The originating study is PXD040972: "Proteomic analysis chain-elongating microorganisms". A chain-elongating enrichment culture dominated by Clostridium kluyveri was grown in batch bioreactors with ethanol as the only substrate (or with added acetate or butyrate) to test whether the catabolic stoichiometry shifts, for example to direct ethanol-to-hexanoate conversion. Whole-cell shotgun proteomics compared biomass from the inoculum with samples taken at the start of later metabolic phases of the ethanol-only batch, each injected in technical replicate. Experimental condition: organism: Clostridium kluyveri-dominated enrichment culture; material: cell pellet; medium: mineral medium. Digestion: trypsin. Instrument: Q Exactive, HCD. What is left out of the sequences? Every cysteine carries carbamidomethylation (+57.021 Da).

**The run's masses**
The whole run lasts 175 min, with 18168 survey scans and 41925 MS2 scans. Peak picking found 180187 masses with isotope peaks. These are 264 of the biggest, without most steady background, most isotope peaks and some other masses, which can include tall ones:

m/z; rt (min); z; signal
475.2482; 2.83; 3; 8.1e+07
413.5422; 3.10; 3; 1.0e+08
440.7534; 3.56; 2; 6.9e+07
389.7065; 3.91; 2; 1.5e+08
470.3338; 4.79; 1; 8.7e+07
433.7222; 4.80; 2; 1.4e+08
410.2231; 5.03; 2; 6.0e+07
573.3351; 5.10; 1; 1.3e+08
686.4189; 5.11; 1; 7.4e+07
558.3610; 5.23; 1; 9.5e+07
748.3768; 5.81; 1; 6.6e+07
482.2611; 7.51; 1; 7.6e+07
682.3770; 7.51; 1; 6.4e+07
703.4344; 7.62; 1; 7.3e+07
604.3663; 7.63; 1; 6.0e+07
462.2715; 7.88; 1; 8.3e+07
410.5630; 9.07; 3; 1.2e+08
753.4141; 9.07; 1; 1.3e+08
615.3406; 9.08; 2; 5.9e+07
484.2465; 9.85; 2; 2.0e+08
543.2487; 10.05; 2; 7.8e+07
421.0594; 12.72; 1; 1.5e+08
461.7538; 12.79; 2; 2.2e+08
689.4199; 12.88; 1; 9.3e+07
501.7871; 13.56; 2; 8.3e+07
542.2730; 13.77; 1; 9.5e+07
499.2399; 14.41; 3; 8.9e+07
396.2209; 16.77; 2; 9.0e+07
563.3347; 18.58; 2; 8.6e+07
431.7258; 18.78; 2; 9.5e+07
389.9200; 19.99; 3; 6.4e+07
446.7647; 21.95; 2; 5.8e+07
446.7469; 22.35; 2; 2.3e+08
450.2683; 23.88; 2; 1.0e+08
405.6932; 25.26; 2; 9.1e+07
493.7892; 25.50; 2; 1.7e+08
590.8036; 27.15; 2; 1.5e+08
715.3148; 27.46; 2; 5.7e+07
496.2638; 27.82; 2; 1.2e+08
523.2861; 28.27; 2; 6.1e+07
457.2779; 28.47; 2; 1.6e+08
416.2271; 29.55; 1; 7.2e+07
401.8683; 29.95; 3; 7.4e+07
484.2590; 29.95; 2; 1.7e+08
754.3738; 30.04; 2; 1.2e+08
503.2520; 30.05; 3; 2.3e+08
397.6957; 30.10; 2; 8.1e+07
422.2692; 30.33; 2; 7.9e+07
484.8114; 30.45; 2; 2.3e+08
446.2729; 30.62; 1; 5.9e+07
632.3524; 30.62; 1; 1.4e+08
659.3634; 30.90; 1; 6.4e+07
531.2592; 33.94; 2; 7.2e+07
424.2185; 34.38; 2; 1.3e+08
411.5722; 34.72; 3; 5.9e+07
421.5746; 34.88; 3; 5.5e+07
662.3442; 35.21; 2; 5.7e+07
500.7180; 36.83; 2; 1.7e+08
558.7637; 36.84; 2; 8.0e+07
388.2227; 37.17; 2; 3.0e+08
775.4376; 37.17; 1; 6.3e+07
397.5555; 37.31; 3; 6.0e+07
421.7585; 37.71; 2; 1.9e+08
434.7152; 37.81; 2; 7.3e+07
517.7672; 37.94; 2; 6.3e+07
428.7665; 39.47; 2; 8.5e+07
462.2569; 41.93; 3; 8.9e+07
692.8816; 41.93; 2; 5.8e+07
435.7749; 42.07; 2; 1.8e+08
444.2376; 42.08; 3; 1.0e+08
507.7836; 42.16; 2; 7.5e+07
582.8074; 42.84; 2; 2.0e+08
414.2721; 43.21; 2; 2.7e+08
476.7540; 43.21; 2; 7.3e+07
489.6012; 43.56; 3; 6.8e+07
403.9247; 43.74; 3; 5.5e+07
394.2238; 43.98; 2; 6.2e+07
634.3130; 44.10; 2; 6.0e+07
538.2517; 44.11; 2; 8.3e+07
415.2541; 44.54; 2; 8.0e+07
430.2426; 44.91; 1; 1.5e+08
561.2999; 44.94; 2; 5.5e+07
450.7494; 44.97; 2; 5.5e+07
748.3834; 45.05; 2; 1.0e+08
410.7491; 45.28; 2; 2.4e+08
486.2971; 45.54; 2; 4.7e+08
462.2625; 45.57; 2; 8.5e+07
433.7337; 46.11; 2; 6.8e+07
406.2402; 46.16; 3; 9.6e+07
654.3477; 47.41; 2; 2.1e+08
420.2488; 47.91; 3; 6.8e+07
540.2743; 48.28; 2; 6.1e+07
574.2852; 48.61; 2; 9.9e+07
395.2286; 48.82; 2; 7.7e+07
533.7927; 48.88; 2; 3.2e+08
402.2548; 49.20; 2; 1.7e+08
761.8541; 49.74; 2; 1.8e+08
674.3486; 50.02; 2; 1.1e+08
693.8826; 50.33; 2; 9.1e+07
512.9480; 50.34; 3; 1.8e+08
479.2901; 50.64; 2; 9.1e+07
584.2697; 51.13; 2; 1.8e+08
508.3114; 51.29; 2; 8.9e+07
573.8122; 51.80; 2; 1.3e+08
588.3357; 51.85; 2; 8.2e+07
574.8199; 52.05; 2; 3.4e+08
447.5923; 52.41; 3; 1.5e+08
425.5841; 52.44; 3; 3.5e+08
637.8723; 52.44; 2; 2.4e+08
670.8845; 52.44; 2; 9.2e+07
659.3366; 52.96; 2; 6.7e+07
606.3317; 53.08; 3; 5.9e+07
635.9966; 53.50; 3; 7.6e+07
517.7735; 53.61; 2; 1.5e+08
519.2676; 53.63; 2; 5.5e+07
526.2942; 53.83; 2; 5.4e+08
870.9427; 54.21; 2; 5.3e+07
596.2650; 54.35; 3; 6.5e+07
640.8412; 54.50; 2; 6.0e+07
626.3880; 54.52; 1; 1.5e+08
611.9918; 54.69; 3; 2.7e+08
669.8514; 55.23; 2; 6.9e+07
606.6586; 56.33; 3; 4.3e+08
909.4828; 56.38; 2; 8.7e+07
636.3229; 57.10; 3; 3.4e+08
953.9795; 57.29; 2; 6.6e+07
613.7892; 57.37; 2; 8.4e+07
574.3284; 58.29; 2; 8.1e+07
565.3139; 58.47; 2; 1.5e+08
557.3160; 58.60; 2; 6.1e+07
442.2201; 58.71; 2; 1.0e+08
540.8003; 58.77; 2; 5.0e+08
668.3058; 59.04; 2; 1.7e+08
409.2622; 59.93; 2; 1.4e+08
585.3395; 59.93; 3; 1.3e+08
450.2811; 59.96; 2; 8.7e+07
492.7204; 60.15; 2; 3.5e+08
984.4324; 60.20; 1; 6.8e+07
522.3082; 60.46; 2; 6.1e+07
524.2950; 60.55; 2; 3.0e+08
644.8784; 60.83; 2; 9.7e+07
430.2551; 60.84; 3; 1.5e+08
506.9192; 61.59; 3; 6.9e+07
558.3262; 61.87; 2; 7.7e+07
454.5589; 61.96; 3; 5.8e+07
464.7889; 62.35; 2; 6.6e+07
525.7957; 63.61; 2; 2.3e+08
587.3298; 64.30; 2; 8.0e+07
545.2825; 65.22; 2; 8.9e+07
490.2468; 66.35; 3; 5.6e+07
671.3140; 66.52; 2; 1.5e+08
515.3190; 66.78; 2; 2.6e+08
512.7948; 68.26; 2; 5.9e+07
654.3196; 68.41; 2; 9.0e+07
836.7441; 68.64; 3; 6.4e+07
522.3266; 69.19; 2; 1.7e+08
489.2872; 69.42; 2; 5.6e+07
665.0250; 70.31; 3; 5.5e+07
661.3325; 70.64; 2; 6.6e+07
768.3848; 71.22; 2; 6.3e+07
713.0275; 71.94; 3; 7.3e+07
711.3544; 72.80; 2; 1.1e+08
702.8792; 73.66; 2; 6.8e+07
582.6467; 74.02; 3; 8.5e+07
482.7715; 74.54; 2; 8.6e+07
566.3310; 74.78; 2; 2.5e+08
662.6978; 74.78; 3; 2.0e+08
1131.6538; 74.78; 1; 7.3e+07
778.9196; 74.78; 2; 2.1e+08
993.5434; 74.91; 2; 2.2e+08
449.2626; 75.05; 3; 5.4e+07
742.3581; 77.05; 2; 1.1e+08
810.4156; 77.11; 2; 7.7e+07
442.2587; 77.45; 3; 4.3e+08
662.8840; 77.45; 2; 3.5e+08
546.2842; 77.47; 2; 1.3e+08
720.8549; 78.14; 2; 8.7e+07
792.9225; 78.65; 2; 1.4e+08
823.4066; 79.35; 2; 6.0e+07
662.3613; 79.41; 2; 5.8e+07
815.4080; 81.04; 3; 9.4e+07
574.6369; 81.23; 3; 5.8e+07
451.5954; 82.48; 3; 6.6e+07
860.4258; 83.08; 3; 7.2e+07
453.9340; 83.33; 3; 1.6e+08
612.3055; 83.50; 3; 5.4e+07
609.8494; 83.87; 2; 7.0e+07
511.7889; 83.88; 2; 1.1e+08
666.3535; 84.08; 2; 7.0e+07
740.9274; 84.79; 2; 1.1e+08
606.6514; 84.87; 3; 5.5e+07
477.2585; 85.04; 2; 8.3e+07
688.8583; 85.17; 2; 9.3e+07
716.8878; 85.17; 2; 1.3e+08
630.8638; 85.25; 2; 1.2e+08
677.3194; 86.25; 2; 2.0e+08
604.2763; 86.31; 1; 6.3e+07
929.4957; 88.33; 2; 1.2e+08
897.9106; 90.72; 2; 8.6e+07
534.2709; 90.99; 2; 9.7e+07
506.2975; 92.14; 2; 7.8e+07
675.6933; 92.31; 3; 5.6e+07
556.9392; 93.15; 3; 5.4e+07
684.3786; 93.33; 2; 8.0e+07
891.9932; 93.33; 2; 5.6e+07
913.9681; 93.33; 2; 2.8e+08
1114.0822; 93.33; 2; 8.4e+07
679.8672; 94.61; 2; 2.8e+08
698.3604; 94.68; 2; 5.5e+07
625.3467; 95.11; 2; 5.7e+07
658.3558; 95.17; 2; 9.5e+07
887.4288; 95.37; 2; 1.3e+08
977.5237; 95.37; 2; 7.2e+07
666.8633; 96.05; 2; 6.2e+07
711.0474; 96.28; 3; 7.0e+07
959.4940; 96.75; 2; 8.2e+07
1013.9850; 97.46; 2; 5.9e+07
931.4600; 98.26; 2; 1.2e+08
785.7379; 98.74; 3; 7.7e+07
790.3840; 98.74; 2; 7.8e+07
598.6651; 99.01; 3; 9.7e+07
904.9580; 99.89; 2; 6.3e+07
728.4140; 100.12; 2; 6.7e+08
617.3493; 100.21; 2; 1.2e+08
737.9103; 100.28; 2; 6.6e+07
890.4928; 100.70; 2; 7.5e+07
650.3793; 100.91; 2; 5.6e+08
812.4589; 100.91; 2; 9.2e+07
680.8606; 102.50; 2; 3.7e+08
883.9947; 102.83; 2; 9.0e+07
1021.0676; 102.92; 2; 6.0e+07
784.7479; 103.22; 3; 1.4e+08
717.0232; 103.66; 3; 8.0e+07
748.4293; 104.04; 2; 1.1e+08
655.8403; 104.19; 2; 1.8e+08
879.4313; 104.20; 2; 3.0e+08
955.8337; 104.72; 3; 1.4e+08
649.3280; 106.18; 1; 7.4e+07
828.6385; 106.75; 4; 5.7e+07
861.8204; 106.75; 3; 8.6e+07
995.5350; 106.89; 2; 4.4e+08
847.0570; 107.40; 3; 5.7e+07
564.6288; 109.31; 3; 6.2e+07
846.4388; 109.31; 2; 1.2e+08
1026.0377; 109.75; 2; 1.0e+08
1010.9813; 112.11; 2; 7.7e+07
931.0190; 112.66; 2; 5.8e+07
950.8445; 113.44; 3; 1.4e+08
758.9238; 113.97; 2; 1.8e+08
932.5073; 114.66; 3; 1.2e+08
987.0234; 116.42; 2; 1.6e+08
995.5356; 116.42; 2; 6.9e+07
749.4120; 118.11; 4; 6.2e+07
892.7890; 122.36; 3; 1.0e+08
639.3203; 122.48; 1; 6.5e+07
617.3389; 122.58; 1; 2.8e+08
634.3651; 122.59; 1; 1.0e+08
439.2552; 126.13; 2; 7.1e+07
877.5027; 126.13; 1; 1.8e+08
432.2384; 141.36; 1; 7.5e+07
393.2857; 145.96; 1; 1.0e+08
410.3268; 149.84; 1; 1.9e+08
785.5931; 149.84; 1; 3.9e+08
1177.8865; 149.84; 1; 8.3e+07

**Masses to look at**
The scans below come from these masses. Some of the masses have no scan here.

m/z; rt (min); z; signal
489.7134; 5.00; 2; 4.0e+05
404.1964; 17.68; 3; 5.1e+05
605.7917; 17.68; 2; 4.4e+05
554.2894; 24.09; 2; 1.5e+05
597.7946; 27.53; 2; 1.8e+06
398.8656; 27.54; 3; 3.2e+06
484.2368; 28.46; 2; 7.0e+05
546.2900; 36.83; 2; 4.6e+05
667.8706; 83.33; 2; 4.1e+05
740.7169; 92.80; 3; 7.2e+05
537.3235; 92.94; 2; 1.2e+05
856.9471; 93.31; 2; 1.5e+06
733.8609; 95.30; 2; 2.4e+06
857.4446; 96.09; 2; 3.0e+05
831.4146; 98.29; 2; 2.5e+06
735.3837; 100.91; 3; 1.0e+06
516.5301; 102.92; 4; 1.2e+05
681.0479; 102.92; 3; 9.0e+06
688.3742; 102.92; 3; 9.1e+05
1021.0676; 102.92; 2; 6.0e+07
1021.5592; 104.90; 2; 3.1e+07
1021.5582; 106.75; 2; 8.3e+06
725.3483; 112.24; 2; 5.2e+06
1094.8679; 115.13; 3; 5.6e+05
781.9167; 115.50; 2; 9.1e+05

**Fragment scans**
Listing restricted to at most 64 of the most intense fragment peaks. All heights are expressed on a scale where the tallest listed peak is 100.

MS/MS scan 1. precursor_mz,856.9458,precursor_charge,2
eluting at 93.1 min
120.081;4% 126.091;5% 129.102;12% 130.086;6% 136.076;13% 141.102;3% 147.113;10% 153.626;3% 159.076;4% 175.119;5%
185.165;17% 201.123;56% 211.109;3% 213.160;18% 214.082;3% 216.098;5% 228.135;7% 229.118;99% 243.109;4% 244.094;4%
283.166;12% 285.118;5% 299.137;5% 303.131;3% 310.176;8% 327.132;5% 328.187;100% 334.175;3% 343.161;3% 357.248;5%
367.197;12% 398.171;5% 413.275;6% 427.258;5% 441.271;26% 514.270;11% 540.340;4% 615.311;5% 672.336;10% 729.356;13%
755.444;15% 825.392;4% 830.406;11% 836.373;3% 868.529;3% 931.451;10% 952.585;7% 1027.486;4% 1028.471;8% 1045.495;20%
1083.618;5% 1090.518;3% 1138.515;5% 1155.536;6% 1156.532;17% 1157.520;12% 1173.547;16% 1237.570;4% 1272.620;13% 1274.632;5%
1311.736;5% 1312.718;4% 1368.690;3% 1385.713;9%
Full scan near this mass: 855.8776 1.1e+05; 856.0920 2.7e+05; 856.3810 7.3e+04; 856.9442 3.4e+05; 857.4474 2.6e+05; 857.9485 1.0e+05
Identified fragments:
b3+	328.187
b2+	229.118
a2+	201.123
b4+	441.271
y10+	1045.495
LV internal	213.160
y11-NH3+	1156.532
LV-CO internal	185.165
y11+	1173.547
imm(Y)	136.076
y7+	729.356
y12+	1272.620
y1-H2O+	129.102
y3+	367.197
y8+	830.406
y4+	514.270
y1+	147.113
y9+	931.451
y6+	672.336
y13+	1385.713
y10-NH3+	1028.471
y2+	310.176
VQ internal	228.135
y1-NH3+	130.086
y11-H2O+	1155.536
a4+	413.275
y5+	615.311
NT internal	216.098
imm(F)	120.081
TG internal	159.076
b5+	540.340
QN internal	243.109
y10-H2O+	1027.486
b2-H2O+	211.109
y13-NH3+	1368.690
Proposed sequence: DLVLVQNTTGGTFGYK (confident)

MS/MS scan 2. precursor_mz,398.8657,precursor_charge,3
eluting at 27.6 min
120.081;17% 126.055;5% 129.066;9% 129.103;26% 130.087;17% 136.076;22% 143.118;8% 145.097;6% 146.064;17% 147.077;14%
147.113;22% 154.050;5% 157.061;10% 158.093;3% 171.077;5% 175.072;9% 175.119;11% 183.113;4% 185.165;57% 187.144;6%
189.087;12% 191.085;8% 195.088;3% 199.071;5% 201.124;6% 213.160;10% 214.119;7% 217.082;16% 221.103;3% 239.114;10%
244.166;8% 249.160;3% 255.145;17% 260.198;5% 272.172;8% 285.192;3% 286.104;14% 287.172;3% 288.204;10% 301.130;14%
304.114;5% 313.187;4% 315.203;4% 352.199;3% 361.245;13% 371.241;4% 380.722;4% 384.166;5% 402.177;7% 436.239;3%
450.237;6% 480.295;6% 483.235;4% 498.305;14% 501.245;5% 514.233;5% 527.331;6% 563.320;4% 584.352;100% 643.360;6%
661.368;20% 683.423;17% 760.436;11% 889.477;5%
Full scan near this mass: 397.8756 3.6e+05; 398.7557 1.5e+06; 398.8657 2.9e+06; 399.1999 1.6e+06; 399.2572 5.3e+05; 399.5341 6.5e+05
Identified fragments:
y1-H2O+	129.103
imm(Y)	136.076
y1+	147.113
y5+	661.368
y1-NH3+	130.087
y4+	498.305
SSE-H2O internal	286.104
y3+	361.245
y6+	760.436
a2+	191.085
YHT internal	402.177
y4-H2O+	480.295
y5-H2O+	643.360
SSE internal	304.114
y2+	260.198
YHT-H2O internal	384.166
y7+	889.477
VYHT internal	501.245
y6++	380.722
y7-H2O++	436.239
HTL internal	352.199
Proposed sequence: MSSEVYHTLK (confident)

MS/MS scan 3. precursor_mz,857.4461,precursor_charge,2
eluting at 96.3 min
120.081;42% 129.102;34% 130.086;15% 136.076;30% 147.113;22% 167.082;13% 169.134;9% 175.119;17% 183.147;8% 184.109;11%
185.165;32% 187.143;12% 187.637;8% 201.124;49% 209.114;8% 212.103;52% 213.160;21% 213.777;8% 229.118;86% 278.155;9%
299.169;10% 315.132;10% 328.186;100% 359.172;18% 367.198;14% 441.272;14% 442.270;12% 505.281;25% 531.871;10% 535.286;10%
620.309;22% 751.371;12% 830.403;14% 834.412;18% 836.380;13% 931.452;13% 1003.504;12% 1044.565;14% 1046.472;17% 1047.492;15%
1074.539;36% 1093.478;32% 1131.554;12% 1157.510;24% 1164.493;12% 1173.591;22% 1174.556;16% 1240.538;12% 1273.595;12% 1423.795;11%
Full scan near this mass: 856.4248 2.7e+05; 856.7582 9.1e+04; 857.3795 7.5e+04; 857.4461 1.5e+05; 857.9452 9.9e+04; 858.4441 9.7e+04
Compared with scan 1, this peptide measures about 1.00 Da heavier. Shared peaks include scan 1's b2+, b3+, b4+, y1+, y3+, y8+ and y9+. Shifted by that mass: scan 1's y10+ to 1046.472, y12+ to 1273.595.
Identified fragments:
b3+	328.186
b2+	229.118
a2+	201.124
imm(F)	120.081
y1-H2O+	129.102
LV-CO internal	185.165
imm(Y)	136.076
y11-NH3+	1157.510
y1+	147.113
LV internal	213.160
y10+	1046.472
y1-NH3+	130.086
y8+	830.403
b4+	441.272
y3+	367.198
y9+	931.452
y12+	1273.595
Proposed sequence: DLVLVQN[Deamidated]TTGGTFGYK (probable)

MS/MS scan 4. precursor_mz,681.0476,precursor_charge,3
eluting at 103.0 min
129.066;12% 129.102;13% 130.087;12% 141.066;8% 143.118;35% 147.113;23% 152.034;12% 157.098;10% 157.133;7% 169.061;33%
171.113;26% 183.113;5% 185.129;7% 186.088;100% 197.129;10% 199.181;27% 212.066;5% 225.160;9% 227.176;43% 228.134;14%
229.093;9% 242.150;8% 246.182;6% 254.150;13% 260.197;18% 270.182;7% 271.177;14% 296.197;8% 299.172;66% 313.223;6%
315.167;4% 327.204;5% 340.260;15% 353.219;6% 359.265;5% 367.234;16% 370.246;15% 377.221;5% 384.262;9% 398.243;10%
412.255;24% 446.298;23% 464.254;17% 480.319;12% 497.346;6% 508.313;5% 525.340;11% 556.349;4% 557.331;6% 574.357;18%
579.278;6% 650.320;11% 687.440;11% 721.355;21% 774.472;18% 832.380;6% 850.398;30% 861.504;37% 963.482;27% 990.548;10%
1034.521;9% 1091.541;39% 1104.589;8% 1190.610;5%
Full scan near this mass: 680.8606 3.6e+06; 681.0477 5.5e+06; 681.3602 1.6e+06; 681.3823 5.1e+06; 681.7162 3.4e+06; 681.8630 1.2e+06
Identified fragments:
b2+	186.088
b3+	299.172
IL internal	227.176
y8+	861.504
b2-NH3+	169.061
IL-CO internal	199.181
b4+	412.255
y4+	446.298
y1+	147.113
y5+	574.357
y7+	774.472
y2+	260.197
ILL internal	340.260
a3+	271.177
y1-H2O+	129.102
y1-NH3+	130.087
y6+	687.440
b5+	525.340
y9+	990.548
NN internal	229.093
a4+	384.262
y10+	1104.589
QI internal	242.150
LA-CO internal	157.133
LA internal	185.129
a5+	497.346
y5-NH3+	557.331
b5-NH3+	508.313
y3+	359.265
y5-H2O+	556.349
QSV internal	315.167
Proposed sequence: GQILLLANNNESSIQSVIK (confident)

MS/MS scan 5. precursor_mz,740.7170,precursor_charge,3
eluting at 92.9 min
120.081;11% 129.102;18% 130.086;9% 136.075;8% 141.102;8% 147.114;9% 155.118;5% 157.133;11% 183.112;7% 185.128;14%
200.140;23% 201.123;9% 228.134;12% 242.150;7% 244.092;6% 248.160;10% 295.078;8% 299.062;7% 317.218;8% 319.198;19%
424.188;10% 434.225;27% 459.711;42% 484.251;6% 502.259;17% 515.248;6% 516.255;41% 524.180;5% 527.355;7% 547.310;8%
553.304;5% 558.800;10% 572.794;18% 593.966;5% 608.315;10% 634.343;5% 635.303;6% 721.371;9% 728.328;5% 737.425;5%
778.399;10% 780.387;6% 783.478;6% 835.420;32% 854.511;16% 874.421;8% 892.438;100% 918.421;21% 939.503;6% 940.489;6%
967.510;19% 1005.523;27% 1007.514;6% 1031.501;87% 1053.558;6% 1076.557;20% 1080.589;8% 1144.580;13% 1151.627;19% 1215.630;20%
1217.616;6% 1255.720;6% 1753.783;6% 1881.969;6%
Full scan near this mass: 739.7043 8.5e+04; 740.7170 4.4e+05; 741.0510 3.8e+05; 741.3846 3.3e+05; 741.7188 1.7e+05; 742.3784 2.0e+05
Identified fragments:
y10+	892.438
b9+	1031.501
b8++	459.711
b9++	516.255
y9+	835.420
y11+	1005.523
y4+	434.225
b8+	918.421
b11+	1215.630
y12+	1076.557
b9-CH4SO+	967.510
b11-CH4SO+	1151.627
y3+	319.198
b10++	572.794
y1-H2O+	129.102
AL internal	185.128
b10+	1144.580
LGG internal	228.134
AL-CO internal	157.133
b11++	608.315
b7++	424.188
y2+	248.160
y8+	778.399
y1-NH3+	130.086
y7+	721.371
SI internal	201.123
y1+	147.114
b2+	295.078
y5+	547.310
y10-H2O+	874.421
b10-CH4SO+	1080.589
SI-H2O internal	183.112
ALG internal	242.150
b5+	635.303
y6+	634.343
Proposed sequence: M[Oxidation]M[Oxidation]ALRPDALIALGGGSSIDATK (confident)

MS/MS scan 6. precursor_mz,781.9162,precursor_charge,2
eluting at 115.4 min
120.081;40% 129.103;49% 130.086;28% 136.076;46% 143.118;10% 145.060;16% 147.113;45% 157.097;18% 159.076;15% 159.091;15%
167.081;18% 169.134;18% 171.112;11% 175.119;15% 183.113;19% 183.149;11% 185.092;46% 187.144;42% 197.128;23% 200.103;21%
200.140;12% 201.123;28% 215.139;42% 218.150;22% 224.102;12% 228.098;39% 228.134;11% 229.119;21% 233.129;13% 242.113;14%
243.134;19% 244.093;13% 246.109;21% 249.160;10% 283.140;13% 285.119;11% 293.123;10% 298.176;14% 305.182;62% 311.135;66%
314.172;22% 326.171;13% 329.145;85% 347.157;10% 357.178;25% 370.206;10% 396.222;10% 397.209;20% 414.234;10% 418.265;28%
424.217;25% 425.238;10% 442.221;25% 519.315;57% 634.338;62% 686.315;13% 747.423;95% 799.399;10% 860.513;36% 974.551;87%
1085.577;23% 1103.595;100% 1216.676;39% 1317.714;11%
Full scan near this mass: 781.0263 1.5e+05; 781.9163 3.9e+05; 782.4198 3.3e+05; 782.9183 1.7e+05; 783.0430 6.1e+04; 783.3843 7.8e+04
Identified fragments:
y10+	1103.595
y7+	747.423
y9+	974.551
b4-H2O+	329.145
y6+	634.338
y3+	305.182
y5+	519.315
y1-H2O+	129.103
y1+	147.113
TL-CO internal	187.144
TL internal	215.139
y11+	1216.676
b3-H2O+	228.098
y8+	860.513
y1-NH3+	130.086
y2-NH3+	201.123
y4+	418.265
LEN internal	357.178
y10-H2O+	1085.577
TL-H2O internal	197.128
y2+	218.150
LD internal	229.119
b3+	246.109
LE internal	243.134
b2+	145.060
GT internal	159.076
EN internal	244.093
y2-H2O+	200.140
NI internal	228.134
y12+	1317.714
b4+	347.157
Proposed sequence: SGTTLENILDTLSAK (confident)

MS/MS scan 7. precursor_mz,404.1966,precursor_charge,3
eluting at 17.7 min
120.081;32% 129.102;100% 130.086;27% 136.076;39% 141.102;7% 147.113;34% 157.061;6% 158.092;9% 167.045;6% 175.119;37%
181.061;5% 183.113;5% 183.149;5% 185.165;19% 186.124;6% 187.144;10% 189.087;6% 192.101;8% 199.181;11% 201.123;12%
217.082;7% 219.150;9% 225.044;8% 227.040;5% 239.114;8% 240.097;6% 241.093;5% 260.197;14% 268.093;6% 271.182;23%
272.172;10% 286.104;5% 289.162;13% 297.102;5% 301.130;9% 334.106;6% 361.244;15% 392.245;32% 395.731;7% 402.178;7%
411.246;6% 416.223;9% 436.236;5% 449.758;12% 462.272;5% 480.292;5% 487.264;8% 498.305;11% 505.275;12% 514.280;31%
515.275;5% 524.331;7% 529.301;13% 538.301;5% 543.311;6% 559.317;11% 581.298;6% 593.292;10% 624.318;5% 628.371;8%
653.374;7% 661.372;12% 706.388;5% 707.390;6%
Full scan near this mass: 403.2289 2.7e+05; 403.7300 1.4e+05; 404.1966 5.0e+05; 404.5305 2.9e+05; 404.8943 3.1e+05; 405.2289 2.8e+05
Relative to scan 2, the neutral mass is about 15.99 Da heavier. The peaks in common include that scan's y1+, y2+, y3+, y4+ and y5+.
Identified fragments:
y1-H2O+	129.102
imm(Y)	136.076
y1+	147.113
y1-NH3+	130.086
y3+	361.244
y2+	260.197
y5+	661.372
y4+	498.305
YHT internal	402.178
y4-H2O+	480.292
y7-H2O++	436.236
Proposed sequence: M[Oxidation]SSEVYHTLK (confident)

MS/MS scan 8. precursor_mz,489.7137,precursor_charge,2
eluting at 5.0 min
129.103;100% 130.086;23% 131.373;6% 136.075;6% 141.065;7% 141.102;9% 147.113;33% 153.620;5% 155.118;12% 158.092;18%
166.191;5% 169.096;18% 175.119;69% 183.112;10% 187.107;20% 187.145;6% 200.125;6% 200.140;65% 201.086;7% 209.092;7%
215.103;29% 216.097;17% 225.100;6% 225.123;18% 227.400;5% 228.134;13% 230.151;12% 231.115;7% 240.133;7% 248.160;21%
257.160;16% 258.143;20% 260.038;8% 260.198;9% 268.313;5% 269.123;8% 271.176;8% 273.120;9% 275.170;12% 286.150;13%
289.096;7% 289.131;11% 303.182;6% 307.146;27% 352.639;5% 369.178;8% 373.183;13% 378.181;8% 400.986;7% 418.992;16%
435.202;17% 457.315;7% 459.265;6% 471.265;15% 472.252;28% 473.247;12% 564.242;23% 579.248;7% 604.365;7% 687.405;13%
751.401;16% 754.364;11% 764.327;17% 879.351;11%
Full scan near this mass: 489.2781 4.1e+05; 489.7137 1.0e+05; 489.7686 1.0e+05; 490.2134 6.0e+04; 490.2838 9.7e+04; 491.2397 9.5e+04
Identified fragments:
y1-H2O+	129.103
y1+	147.113
b2+	215.103
y2+	307.146
y5+	564.242
y1-NH3+	130.086
a3+	258.143
a2+	187.107
y4+	435.202
y7+	764.327
y8+	879.351
y3+	378.181
GAC internal	289.096
Proposed sequence: VDAEEGACK (confident)

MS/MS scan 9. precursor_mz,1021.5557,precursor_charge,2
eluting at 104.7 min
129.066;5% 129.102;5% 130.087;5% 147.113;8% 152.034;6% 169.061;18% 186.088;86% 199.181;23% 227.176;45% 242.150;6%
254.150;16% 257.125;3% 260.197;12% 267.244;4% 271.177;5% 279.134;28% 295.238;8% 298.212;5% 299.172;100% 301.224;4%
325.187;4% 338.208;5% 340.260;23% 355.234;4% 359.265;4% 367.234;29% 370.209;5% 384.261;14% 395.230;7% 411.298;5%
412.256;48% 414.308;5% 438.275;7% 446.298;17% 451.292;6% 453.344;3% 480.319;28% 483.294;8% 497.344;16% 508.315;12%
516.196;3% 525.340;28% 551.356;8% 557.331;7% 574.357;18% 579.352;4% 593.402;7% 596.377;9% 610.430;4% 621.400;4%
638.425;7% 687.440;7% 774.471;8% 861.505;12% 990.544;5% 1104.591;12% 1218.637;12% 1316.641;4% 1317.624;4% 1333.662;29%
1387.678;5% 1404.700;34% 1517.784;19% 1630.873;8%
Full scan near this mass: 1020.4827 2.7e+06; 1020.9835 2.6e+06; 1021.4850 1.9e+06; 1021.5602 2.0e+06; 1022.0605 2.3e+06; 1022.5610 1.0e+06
Relative to scan 4, the neutral mass is about 0.98 Da heavier. Recurring here: scan 4's y3+, y4+, y5+, y6+, y7+, y8+, y9+ and y10+.
Identified fragments:
b3+	299.172
b2+	186.088
b4+	412.256
IL internal	227.176
y13+	1404.700
y12+	1333.662
b5+	525.340
IL-CO internal	199.181
ILL internal	340.260
y14+	1517.784
b2-NH3+	169.061
y5+	574.357
y4+	446.298
a5+	497.344
a4+	384.261
b5-NH3+	508.315
y2+	260.197
y8+	861.505
y11+	1218.637
y10+	1104.591
y15+	1630.873
y1+	147.113
y7+	774.471
b4-NH3+	395.230
b6+	638.425
y6+	687.440
y5-NH3+	557.331
QI internal	242.150
LLLA internal	411.298
y1-H2O+	129.102
y9+	990.544
y13-NH3+	1387.678
y1-NH3+	130.087
a3+	271.177
LLA internal	298.212
y12-NH3+	1316.641
y3+	359.265
a6+	610.430
b6-NH3+	621.400
QIL internal	355.234
ILLL internal	453.344
Proposed sequence: GQILLLAN[Deamidated]NNESSIQSVIK (probable); GQILLLANN[Deamidated]NESSIQSVIK (unlikely)

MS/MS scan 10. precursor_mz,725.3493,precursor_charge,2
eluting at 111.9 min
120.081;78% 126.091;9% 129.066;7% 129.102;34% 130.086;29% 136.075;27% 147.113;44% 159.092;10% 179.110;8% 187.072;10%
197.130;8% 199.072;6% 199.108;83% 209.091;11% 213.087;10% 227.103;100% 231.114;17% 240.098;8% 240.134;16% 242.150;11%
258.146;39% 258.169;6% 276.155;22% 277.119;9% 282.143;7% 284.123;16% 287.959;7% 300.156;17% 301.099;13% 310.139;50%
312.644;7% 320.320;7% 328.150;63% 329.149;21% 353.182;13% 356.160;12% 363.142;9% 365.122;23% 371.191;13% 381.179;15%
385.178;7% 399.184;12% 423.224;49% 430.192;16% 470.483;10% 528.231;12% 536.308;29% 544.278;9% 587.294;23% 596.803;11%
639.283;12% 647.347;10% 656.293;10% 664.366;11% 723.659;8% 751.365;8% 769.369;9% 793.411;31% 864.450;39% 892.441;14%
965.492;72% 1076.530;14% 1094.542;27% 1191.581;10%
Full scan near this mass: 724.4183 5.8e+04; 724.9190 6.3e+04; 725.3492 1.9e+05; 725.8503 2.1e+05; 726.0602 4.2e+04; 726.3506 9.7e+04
Identified fragments:
PE internal	227.103
PE-CO internal	199.108
imm(F)	120.081
y8+	965.492
PET internal	328.150
PET-H2O internal	310.139
y3+	423.224
y1+	147.113
y2-H2O+	258.146
y7+	864.450
y1-H2O+	129.102
y6+	793.411
y4+	536.308
y1-NH3+	130.086
y9+	1094.542
y10-H2O++	587.294
y2+	276.155
a2+	231.114
TAEQ internal	430.192
y9-H2O+	1076.530
EQL internal	371.191
EQL-H2O internal	353.182
b3+	356.160
PETAE internal	528.231
b6-H2O+	639.283
QL internal	242.150
PE-H2O internal	209.091
y5+	664.366
y5-NH3+	647.347
PETAEQ internal	656.293
y10+	1191.581
FE internal	277.119
Proposed sequence: [Gln->pyro-Glu]-QFPETAEQLFEK (confident)

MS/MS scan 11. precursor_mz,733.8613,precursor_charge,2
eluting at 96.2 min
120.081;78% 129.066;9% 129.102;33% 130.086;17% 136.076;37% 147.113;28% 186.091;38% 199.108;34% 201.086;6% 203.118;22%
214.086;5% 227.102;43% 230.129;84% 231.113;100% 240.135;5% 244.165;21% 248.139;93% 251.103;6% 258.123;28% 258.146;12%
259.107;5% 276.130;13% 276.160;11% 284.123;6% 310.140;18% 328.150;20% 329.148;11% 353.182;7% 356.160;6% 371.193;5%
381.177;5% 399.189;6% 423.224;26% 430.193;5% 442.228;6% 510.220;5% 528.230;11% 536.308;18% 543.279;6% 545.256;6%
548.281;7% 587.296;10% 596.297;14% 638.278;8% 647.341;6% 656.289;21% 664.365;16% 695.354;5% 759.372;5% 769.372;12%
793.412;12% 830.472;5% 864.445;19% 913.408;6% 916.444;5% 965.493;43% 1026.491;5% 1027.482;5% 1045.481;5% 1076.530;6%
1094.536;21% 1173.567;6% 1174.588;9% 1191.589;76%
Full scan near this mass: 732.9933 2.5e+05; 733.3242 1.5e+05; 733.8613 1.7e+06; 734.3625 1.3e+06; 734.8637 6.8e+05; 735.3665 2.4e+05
Compared with scan 10, the neutral mass is about 17.02 Da heavier. Shared peaks include scan 10's y1+, y3+, y4+, y5+, y6+, y7+, y8+ and y9+.
Identified fragments:
a2+	248.139
imm(F)	120.081
PE internal	227.102
y8+	965.493
PE-CO internal	199.108
y1-H2O+	129.102
b2-H2O+	258.123
y1+	147.113
y3+	423.224
y9+	1094.536
PETAEQ internal	656.289
PET internal	328.150
y7+	864.445
PET-H2O internal	310.140
y4+	536.308
y1-NH3+	130.086
y5+	664.365
y10++	596.297
y2-H2O+	258.146
y6+	793.412
PETAE internal	528.230
AEQ internal	329.148
y10-H2O++	587.296
EQL-H2O internal	353.182
b8-H2O+	913.408
PETA internal	399.189
b3-NH3+	356.160
y5-NH3+	647.341
AEQL internal	442.228
b10-H2O+	1173.567
AE internal	201.086
y9-H2O+	1076.530
b2-NH3+	259.107
EQL internal	371.193
b9-NH3+	1027.482
b9-H2O+	1026.491
TAEQ internal	430.193
Proposed sequence: QFPETAEQLFEK (confident)

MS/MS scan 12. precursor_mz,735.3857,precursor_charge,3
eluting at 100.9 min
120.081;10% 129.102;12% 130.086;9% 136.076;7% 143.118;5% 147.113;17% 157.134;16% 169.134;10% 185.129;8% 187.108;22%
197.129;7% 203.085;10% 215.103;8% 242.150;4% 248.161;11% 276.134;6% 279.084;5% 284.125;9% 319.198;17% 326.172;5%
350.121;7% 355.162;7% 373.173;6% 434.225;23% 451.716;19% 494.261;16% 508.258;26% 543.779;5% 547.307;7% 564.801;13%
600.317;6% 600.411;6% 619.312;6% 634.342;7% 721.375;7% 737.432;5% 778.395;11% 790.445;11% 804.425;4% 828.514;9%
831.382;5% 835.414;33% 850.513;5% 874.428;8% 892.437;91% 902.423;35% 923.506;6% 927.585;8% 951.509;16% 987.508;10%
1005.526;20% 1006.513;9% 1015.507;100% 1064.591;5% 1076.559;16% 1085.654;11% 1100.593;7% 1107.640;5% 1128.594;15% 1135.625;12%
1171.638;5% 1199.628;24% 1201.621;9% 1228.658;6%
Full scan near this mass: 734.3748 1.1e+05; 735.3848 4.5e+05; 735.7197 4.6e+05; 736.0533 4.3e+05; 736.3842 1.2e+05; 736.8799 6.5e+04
Against scan 5, this peptide measures about 15.99 Da lighter. The peaks in common include that scan's y5+, y6+, y7+, y8+, y9+, y10+, y11+ and y12+. Shifted by that mass, divided by the ion's charge: scan 5's b2+ to 279.084, b5+ to 619.312, b8+ to 902.423, b8++ to 451.716, b9+ to 1015.507.
Identified fragments:
b9+	1015.507
y10+	892.437
b8+	902.423
y9+	835.414
b9++	508.258
b11+	1199.628
y4+	434.225
y11+	1005.526
b8++	451.716
y1+	147.113
y3+	319.198
y12+	1076.559
AL-CO internal	157.134
b9-CH4SO+	951.509
y11-H2O++	494.261
b10+	1128.594
b10++	564.801
y1-H2O+	129.102
b11-CH4SO+	1135.625
y2+	248.161
y8+	778.395
MA internal	203.085
y11-H2O+	987.508
y1-NH3+	130.086
PDA internal	284.125
AL internal	185.129
y10-H2O+	874.428
y6+	634.342
a10+	1100.593
b3+	350.121
y7+	721.375
y5+	547.307
b5+	619.312
b11++	600.317
b2+	279.084
y13-H2O+	1171.638
b10-CH4SO+	1064.591
b7+	831.382
ALG internal	242.150
Proposed sequence: M[Oxidation]MALRPDALIALGGGSSIDATK (possible); MM[Oxidation]ALRPDALIALGGGSSIDATK (possible)

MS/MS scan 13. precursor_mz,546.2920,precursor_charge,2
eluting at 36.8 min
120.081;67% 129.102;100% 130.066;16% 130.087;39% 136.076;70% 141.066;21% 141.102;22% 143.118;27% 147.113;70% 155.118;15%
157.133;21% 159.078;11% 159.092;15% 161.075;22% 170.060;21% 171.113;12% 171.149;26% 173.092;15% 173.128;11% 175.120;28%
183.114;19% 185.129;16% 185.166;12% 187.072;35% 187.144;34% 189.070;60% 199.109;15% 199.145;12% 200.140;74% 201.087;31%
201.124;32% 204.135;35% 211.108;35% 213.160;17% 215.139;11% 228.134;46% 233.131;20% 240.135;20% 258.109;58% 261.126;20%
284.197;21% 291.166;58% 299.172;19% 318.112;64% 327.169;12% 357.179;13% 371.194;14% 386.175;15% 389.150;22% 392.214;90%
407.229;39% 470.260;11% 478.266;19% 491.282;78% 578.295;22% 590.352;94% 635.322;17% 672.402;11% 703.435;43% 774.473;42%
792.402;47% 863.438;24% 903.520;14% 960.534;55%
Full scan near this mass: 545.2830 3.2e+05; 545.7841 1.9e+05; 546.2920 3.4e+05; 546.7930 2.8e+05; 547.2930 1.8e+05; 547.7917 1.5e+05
Identified fragments:
y1-H2O+	129.102
y6+	590.352
y4+	392.214
y5+	491.282
y1+	147.113
b3+	318.112
b2+	189.070
y3+	291.166
GEA internal	258.109
y10+	960.534
y7+	703.435
y8+	774.473
y1-NH3+	130.087
y2+	204.135
a2+	161.075
b4+	389.150
AIV internal	284.197
y9+	903.520
GEAI internal	371.194
Proposed sequence: MGEAIVVTSGK (confident)

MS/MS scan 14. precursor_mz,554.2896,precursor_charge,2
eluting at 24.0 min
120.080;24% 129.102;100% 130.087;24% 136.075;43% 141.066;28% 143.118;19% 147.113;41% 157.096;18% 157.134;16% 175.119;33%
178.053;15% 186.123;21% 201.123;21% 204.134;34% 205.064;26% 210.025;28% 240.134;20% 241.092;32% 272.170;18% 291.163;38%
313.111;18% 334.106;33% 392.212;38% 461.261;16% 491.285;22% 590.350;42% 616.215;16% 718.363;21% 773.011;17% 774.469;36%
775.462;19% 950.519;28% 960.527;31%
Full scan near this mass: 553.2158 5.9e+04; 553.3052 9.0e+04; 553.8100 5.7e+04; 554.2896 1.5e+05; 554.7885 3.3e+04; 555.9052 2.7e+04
Compared with scan 13, the neutral mass is about 16.00 Da heavier. Recurring here: scan 13's y1+, y2+, y3+, y4+, y5+, y6+, y8+ and y10+. Moved by the same mass: scan 13's b2+ to 205.064, b3+ to 334.106.
Identified fragments:
y1-H2O+	129.102
y6+	590.350
y1+	147.113
y4+	392.212
y3+	291.163
y8+	774.469
y2+	204.134
b3+	334.106
y10+	960.527
b2-CH4SO+	141.066
b2+	205.064
y1-NH3+	130.087
y5+	491.285
y2-H2O+	186.123
Proposed sequence: M[Oxidation]GEAIVVTSGK (confident)

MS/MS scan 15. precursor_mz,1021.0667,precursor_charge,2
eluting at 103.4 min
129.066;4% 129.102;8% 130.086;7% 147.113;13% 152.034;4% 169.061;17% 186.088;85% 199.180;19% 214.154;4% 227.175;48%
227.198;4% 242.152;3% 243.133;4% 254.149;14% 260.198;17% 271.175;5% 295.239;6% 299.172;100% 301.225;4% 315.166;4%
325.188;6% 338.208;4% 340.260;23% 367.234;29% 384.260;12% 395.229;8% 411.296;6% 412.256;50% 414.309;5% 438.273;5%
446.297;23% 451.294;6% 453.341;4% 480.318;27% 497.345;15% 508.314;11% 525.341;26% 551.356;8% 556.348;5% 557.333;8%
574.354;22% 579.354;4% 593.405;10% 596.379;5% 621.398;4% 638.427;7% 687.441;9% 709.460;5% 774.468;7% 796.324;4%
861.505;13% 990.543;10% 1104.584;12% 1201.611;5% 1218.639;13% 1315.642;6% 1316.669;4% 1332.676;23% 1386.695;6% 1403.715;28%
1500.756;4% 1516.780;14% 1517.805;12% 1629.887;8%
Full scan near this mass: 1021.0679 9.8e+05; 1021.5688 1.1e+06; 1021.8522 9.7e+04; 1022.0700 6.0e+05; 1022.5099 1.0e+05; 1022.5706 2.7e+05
Same neutral mass as scan 4, in a different charge state and at about the same time. Shared peaks include scan 4's y2+, y4+, y5+, y6+, y7+, y8+, y9+ and y10+.
Identified fragments:
b3+	299.172
b2+	186.088
b4+	412.256
IL internal	227.175
y13+	1403.715
b5+	525.341
y12+	1332.676
y4+	446.297
ILL internal	340.260
y5+	574.354
IL-CO internal	199.180
b2-NH3+	169.061
y2+	260.198
a5+	497.345
y14+	1516.780
y11+	1218.639
y1+	147.113
y8+	861.505
y10+	1104.584
a4+	384.260
b5-NH3+	508.314
y9+	990.543
y6+	687.441
y1-H2O+	129.102
b4-NH3+	395.229
y15+	1629.887
y5-NH3+	557.333
y1-NH3+	130.086
y7+	774.468
b6+	638.427
LLLA internal	411.296
y13-NH3+	1386.695
y12-NH3+	1315.642
y11-NH3+	1201.611
a3+	271.175
y5-H2O+	556.348
b7+	709.460
ILLL internal	453.341
QI-CO internal	214.154
QSV internal	315.166
b6-NH3+	621.398
QI internal	242.152
Proposed sequence: GQILLLANNNESSIQSVIK (confident)

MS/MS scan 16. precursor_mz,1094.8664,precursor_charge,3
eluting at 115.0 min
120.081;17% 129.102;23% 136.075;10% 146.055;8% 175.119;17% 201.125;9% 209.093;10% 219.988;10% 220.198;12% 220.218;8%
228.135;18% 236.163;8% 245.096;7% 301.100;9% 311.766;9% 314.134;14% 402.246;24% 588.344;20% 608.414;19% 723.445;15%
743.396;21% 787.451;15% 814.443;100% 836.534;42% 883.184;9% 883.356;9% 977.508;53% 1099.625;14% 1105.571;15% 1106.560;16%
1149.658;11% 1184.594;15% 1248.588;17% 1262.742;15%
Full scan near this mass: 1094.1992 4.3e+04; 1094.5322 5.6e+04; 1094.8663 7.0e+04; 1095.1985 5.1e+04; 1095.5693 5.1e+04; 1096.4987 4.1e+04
Identified fragments:
y7+	814.443
y8+	977.508
b8+	836.534
y3+	402.246
y5+	588.344
b6+	608.414
NI internal	228.135
y1+	175.119
imm(F)	120.081
y9+	1105.571
b7+	723.445
b12+	1262.742
PTD internal	314.134
b11+	1149.658
imm(Y)	136.075
Proposed sequence: KGPVLIDIPTDIMEEDM[Oxidation]DFQYPESVNIR as its M+2 isotope (possible); KGPVLIDIPTDIM[Oxidation]EEDMDFQYPESVNIR as its M+2 isotope (unlikely)

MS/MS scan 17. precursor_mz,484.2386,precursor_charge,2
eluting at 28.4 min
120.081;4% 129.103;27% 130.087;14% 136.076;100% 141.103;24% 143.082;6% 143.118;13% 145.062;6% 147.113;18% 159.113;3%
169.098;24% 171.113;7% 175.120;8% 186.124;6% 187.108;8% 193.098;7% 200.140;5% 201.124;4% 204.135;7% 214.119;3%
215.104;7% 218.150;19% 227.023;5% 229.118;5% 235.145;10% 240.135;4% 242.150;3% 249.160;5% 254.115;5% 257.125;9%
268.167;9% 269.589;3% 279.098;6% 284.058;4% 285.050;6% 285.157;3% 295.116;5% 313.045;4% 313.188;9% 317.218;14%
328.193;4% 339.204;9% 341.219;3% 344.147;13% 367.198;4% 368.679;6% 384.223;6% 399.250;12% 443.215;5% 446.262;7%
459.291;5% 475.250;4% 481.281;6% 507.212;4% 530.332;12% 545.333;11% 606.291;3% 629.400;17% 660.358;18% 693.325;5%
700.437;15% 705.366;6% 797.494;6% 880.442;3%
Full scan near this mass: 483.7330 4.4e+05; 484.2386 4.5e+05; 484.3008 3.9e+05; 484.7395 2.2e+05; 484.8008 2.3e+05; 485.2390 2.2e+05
Identified fragments:
imm(Y)	136.076
y1-H2O+	129.103
y2+	218.150
y1+	147.113
y6+	660.358
y3+	317.218
y1-NH3+	130.087
DVE internal	344.147
y5+	545.333
y4+	446.262
b2+	145.062
y2-H2O+	200.140
DVEV internal	443.215
y2-NH3+	201.124
YDVE internal	507.212
y8+	880.442
Proposed sequence: SGYDVEVAK (confident)

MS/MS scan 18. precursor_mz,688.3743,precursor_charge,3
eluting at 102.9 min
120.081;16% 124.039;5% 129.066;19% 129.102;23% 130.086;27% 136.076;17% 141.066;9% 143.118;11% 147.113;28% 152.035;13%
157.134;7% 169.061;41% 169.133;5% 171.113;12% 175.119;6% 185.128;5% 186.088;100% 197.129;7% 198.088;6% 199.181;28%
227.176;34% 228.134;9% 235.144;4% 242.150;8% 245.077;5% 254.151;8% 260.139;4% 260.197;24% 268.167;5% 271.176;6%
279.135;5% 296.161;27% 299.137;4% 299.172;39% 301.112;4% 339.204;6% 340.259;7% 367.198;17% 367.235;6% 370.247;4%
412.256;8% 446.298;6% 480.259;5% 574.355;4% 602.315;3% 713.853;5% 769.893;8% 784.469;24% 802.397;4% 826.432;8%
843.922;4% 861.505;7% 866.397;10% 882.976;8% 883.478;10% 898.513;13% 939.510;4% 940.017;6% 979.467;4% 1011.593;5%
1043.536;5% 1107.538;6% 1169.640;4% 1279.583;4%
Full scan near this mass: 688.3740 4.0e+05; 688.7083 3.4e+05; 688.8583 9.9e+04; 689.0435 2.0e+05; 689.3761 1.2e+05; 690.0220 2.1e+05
Relative to scan 4, the neutral mass is about 21.98 Da heavier. The peaks in common include scan 4's b2+, b3+, b4+, y1+, y2+, y4+, y5+ and y8+.
Identified fragments:
b2+	186.088
b2-NH3+	169.061
b3+	299.172
IL internal	227.176
y1+	147.113
IL-CO internal	199.181
y1-NH3+	130.086
y2+	260.197
y1-H2O+	129.102
y16++ isotope	883.478
y16++	882.976
y14++	769.893
y15++	826.432
b4+	412.256
QI internal	242.150
y8+	861.505
ILL internal	340.259
LA-CO internal	157.134
y4+	446.298
a3+	271.176
LA internal	185.128
y5+	574.355
Proposed sequence: GQILLLANNNESSIQSVIK + a sodium ion in place of a proton (+21.982 Da) (site open) (probable)

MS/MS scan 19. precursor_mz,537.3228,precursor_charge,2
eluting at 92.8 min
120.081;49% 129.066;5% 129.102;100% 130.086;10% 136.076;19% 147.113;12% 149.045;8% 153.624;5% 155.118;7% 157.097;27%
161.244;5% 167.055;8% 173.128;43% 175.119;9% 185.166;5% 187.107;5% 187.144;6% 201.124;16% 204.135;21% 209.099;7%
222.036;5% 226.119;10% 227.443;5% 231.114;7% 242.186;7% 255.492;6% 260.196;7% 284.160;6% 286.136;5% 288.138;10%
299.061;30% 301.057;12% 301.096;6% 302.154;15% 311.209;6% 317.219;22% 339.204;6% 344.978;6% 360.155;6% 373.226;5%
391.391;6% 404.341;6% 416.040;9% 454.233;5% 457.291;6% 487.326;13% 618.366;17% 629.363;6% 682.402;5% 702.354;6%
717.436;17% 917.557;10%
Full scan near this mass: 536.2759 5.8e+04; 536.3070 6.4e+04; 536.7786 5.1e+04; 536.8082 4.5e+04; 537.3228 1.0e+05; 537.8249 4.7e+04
Identified fragments:
a2+	129.102
SI-CO internal	173.128
b2+	157.097
y3+	317.219
y2+	204.135
y6+	618.366
y7+	717.436
SI internal	201.124
MGI internal	302.154
y5+	487.326
y1+	147.113
y9+	917.557
y1-NH3+	130.086
b3-H2O+	226.119
VMG internal	288.138
VM internal	231.114
b4-H2O+	339.204
y2-NH3+	187.107
Proposed sequence: GVSIVMGIIGK (confident)

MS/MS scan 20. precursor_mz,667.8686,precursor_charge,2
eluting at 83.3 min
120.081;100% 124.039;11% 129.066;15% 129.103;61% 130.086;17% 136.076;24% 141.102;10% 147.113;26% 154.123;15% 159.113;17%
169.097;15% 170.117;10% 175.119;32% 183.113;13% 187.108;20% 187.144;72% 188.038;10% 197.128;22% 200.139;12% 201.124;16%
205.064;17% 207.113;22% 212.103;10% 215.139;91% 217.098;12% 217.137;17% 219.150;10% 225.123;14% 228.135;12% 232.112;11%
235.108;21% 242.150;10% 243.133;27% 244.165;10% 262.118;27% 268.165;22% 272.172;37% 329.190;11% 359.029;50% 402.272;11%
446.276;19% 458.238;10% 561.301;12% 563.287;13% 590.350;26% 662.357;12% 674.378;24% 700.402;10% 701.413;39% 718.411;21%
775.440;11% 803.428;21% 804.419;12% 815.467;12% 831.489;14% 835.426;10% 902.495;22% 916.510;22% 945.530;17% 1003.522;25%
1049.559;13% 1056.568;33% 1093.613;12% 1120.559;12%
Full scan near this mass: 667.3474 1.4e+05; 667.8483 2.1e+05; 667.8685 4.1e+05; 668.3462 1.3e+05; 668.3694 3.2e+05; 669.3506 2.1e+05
Identified fragments:
imm(F)	120.081
a2+	215.139
y1-H2O+	129.103
b2+	243.133
y1+	147.113
y6+	590.350
y7+	718.411
y1-NH3+	130.086
y9+	945.530
y2-NH3+	201.124
y8+	831.489
b2-H2O+	225.123
y2-H2O+	200.139
y4+	402.272
y7-H2O+	700.402
Proposed sequence: EIFNIQTSALAK (confident)

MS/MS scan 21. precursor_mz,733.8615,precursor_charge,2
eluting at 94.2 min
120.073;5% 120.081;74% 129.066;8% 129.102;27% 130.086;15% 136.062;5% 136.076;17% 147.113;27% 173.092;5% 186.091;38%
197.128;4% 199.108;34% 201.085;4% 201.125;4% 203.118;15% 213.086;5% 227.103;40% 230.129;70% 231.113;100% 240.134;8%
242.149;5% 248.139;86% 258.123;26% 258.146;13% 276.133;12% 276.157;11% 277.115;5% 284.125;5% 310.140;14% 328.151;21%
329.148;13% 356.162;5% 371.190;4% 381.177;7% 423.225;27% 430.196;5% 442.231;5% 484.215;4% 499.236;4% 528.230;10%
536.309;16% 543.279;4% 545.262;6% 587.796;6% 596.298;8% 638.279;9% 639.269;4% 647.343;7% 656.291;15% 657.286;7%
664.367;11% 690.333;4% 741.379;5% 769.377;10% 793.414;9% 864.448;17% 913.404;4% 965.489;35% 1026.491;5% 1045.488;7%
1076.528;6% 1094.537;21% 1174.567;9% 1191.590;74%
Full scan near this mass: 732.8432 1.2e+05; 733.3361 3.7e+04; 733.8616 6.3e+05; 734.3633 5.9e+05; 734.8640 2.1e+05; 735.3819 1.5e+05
Same precursor as scan 11, but 2 min earlier. Recurring here: that scan's y3+, y4+, y5+, y6+, y7+, y8+, y9+ and y10++.
Identified fragments:
a2+	248.139
imm(F)	120.081
b10+	1191.590
PE internal	227.103
y8+	965.489
PE-CO internal	199.108
y3+	423.225
y1-H2O+	129.102
y1+	147.113
b2-H2O+	258.123
PET internal	328.151
y9+	1094.537
y7+	864.448
y4+	536.309
y1-NH3+	130.086
PETAEQ internal	656.291
PET-H2O internal	310.140
AEQ internal	329.148
y2-H2O+	258.146
b2+	276.133
y2+	276.157
y5+	664.367
PETAE internal	528.230
y6+	793.414
y10-NH3+	1174.567
y10++	596.298
y5-NH3+	647.343
b6-NH3+	657.286
y10-NH3++	587.796
y9-H2O+	1076.528
b3-NH3+	356.162
TA internal	173.092
TAEQ internal	430.196
b9-H2O+	1026.491
QL internal	242.149
AEQL internal	442.231
b8-H2O+	913.404
b4-H2O+	484.215
Proposed sequence: QFPETAEQLFEK (confident)

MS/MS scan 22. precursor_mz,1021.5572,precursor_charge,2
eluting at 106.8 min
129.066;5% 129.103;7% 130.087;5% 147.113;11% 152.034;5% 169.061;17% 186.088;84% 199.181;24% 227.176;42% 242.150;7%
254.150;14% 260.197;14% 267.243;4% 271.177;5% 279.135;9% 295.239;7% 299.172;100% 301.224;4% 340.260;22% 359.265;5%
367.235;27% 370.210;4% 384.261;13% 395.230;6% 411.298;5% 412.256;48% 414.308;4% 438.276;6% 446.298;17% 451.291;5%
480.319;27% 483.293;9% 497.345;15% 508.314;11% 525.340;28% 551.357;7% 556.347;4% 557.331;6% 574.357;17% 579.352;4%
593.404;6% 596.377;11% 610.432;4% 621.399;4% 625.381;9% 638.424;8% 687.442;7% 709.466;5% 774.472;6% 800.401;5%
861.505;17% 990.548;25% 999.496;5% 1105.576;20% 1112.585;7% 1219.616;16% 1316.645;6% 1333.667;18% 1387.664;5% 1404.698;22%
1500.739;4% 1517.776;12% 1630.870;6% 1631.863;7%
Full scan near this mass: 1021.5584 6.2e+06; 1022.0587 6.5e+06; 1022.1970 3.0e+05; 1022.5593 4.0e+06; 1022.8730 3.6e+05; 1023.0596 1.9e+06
Same precursor as scan 9, but 2 min later. A modification may sit on another residue here, which would move the fragments between the two sites. Recurring here: scan 9's y6+, y7+, y8+, y9+, y12+, y13+, y14+ and y15+.
Identified fragments:
b3+	299.172
b2+	186.088
b4+	412.256
IL internal	227.176
b5+	525.340
y9+	990.548
IL-CO internal	199.181
y13+	1404.698
ILL internal	340.260
y10+	1105.576
y12+	1333.667
y4+	446.298
b2-NH3+	169.061
y8+	861.505
y5+	574.357
y11+	1219.616
a5+	497.345
y2+	260.197
a4+	384.261
y14+	1517.776
b5-NH3+	508.314
y1+	147.113
b6+	638.424
y6+	687.442
y15+ isotope	1631.863
y1-H2O+	129.103
QI internal	242.150
y5-NH3+	557.331
y15+	1630.870
b4-NH3+	395.230
y7+	774.472
y12-NH3+	1316.645
a3+	271.177
LLLA internal	411.298
y3+	359.265
y1-NH3+	130.087
b7+	709.466
y13-NH3+	1387.664
a6+	610.432
y5-H2O+	556.347
b6-NH3+	621.399
Proposed sequence: GQILLLANNN[Deamidated]ESSIQSVIK (confident)

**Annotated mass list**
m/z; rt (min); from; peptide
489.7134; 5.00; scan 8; VDAEEGACK
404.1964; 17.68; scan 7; M[Oxidation]SSEVYHTLK
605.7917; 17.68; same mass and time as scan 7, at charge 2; M[Oxidation]SSEVYHTLK
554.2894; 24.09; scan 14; M[Oxidation]GEAIVVTSGK
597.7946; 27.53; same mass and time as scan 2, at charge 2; MSSEVYHTLK
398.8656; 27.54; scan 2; MSSEVYHTLK
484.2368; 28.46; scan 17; SGYDVEVAK
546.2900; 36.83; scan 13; MGEAIVVTSGK
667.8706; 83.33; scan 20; EIFNIQTSALAK
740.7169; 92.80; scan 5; M[Oxidation]M[Oxidation]ALRPDALIALGGGSSIDATK
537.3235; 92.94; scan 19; GVSIVMGIIGK
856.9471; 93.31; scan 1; DLVLVQNTTGGTFGYK
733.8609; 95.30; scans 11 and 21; QFPETAEQLFEK
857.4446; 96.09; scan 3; DLVLVQN[Deamidated]TTGGTFGYK
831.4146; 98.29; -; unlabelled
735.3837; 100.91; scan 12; M[Oxidation]MALRPDALIALGGGSSIDATK (site uncertain)
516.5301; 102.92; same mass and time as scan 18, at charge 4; GQILLLANNNESSIQSVIK + a sodium ion in place of a proton (+21.982 Da) (site open)
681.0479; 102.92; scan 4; GQILLLANNNESSIQSVIK
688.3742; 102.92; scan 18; GQILLLANNNESSIQSVIK and a sodium ion in place of a proton (+21.982 Da), position not fixed by the fragments
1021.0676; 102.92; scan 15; GQILLLANNNESSIQSVIK
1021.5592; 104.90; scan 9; GQILLLAN[Deamidated]NNESSIQSVIK (site uncertain)
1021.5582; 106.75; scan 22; GQILLLANNN[Deamidated]ESSIQSVIK
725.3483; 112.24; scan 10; [Gln->pyro-Glu]-QFPETAEQLFEK
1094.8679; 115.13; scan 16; KGPVLIDIPTDIMEEDM[Oxidation]DFQYPESVNIR as its M+2 isotope (site uncertain)
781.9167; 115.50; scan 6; SGTTLENILDTLSAK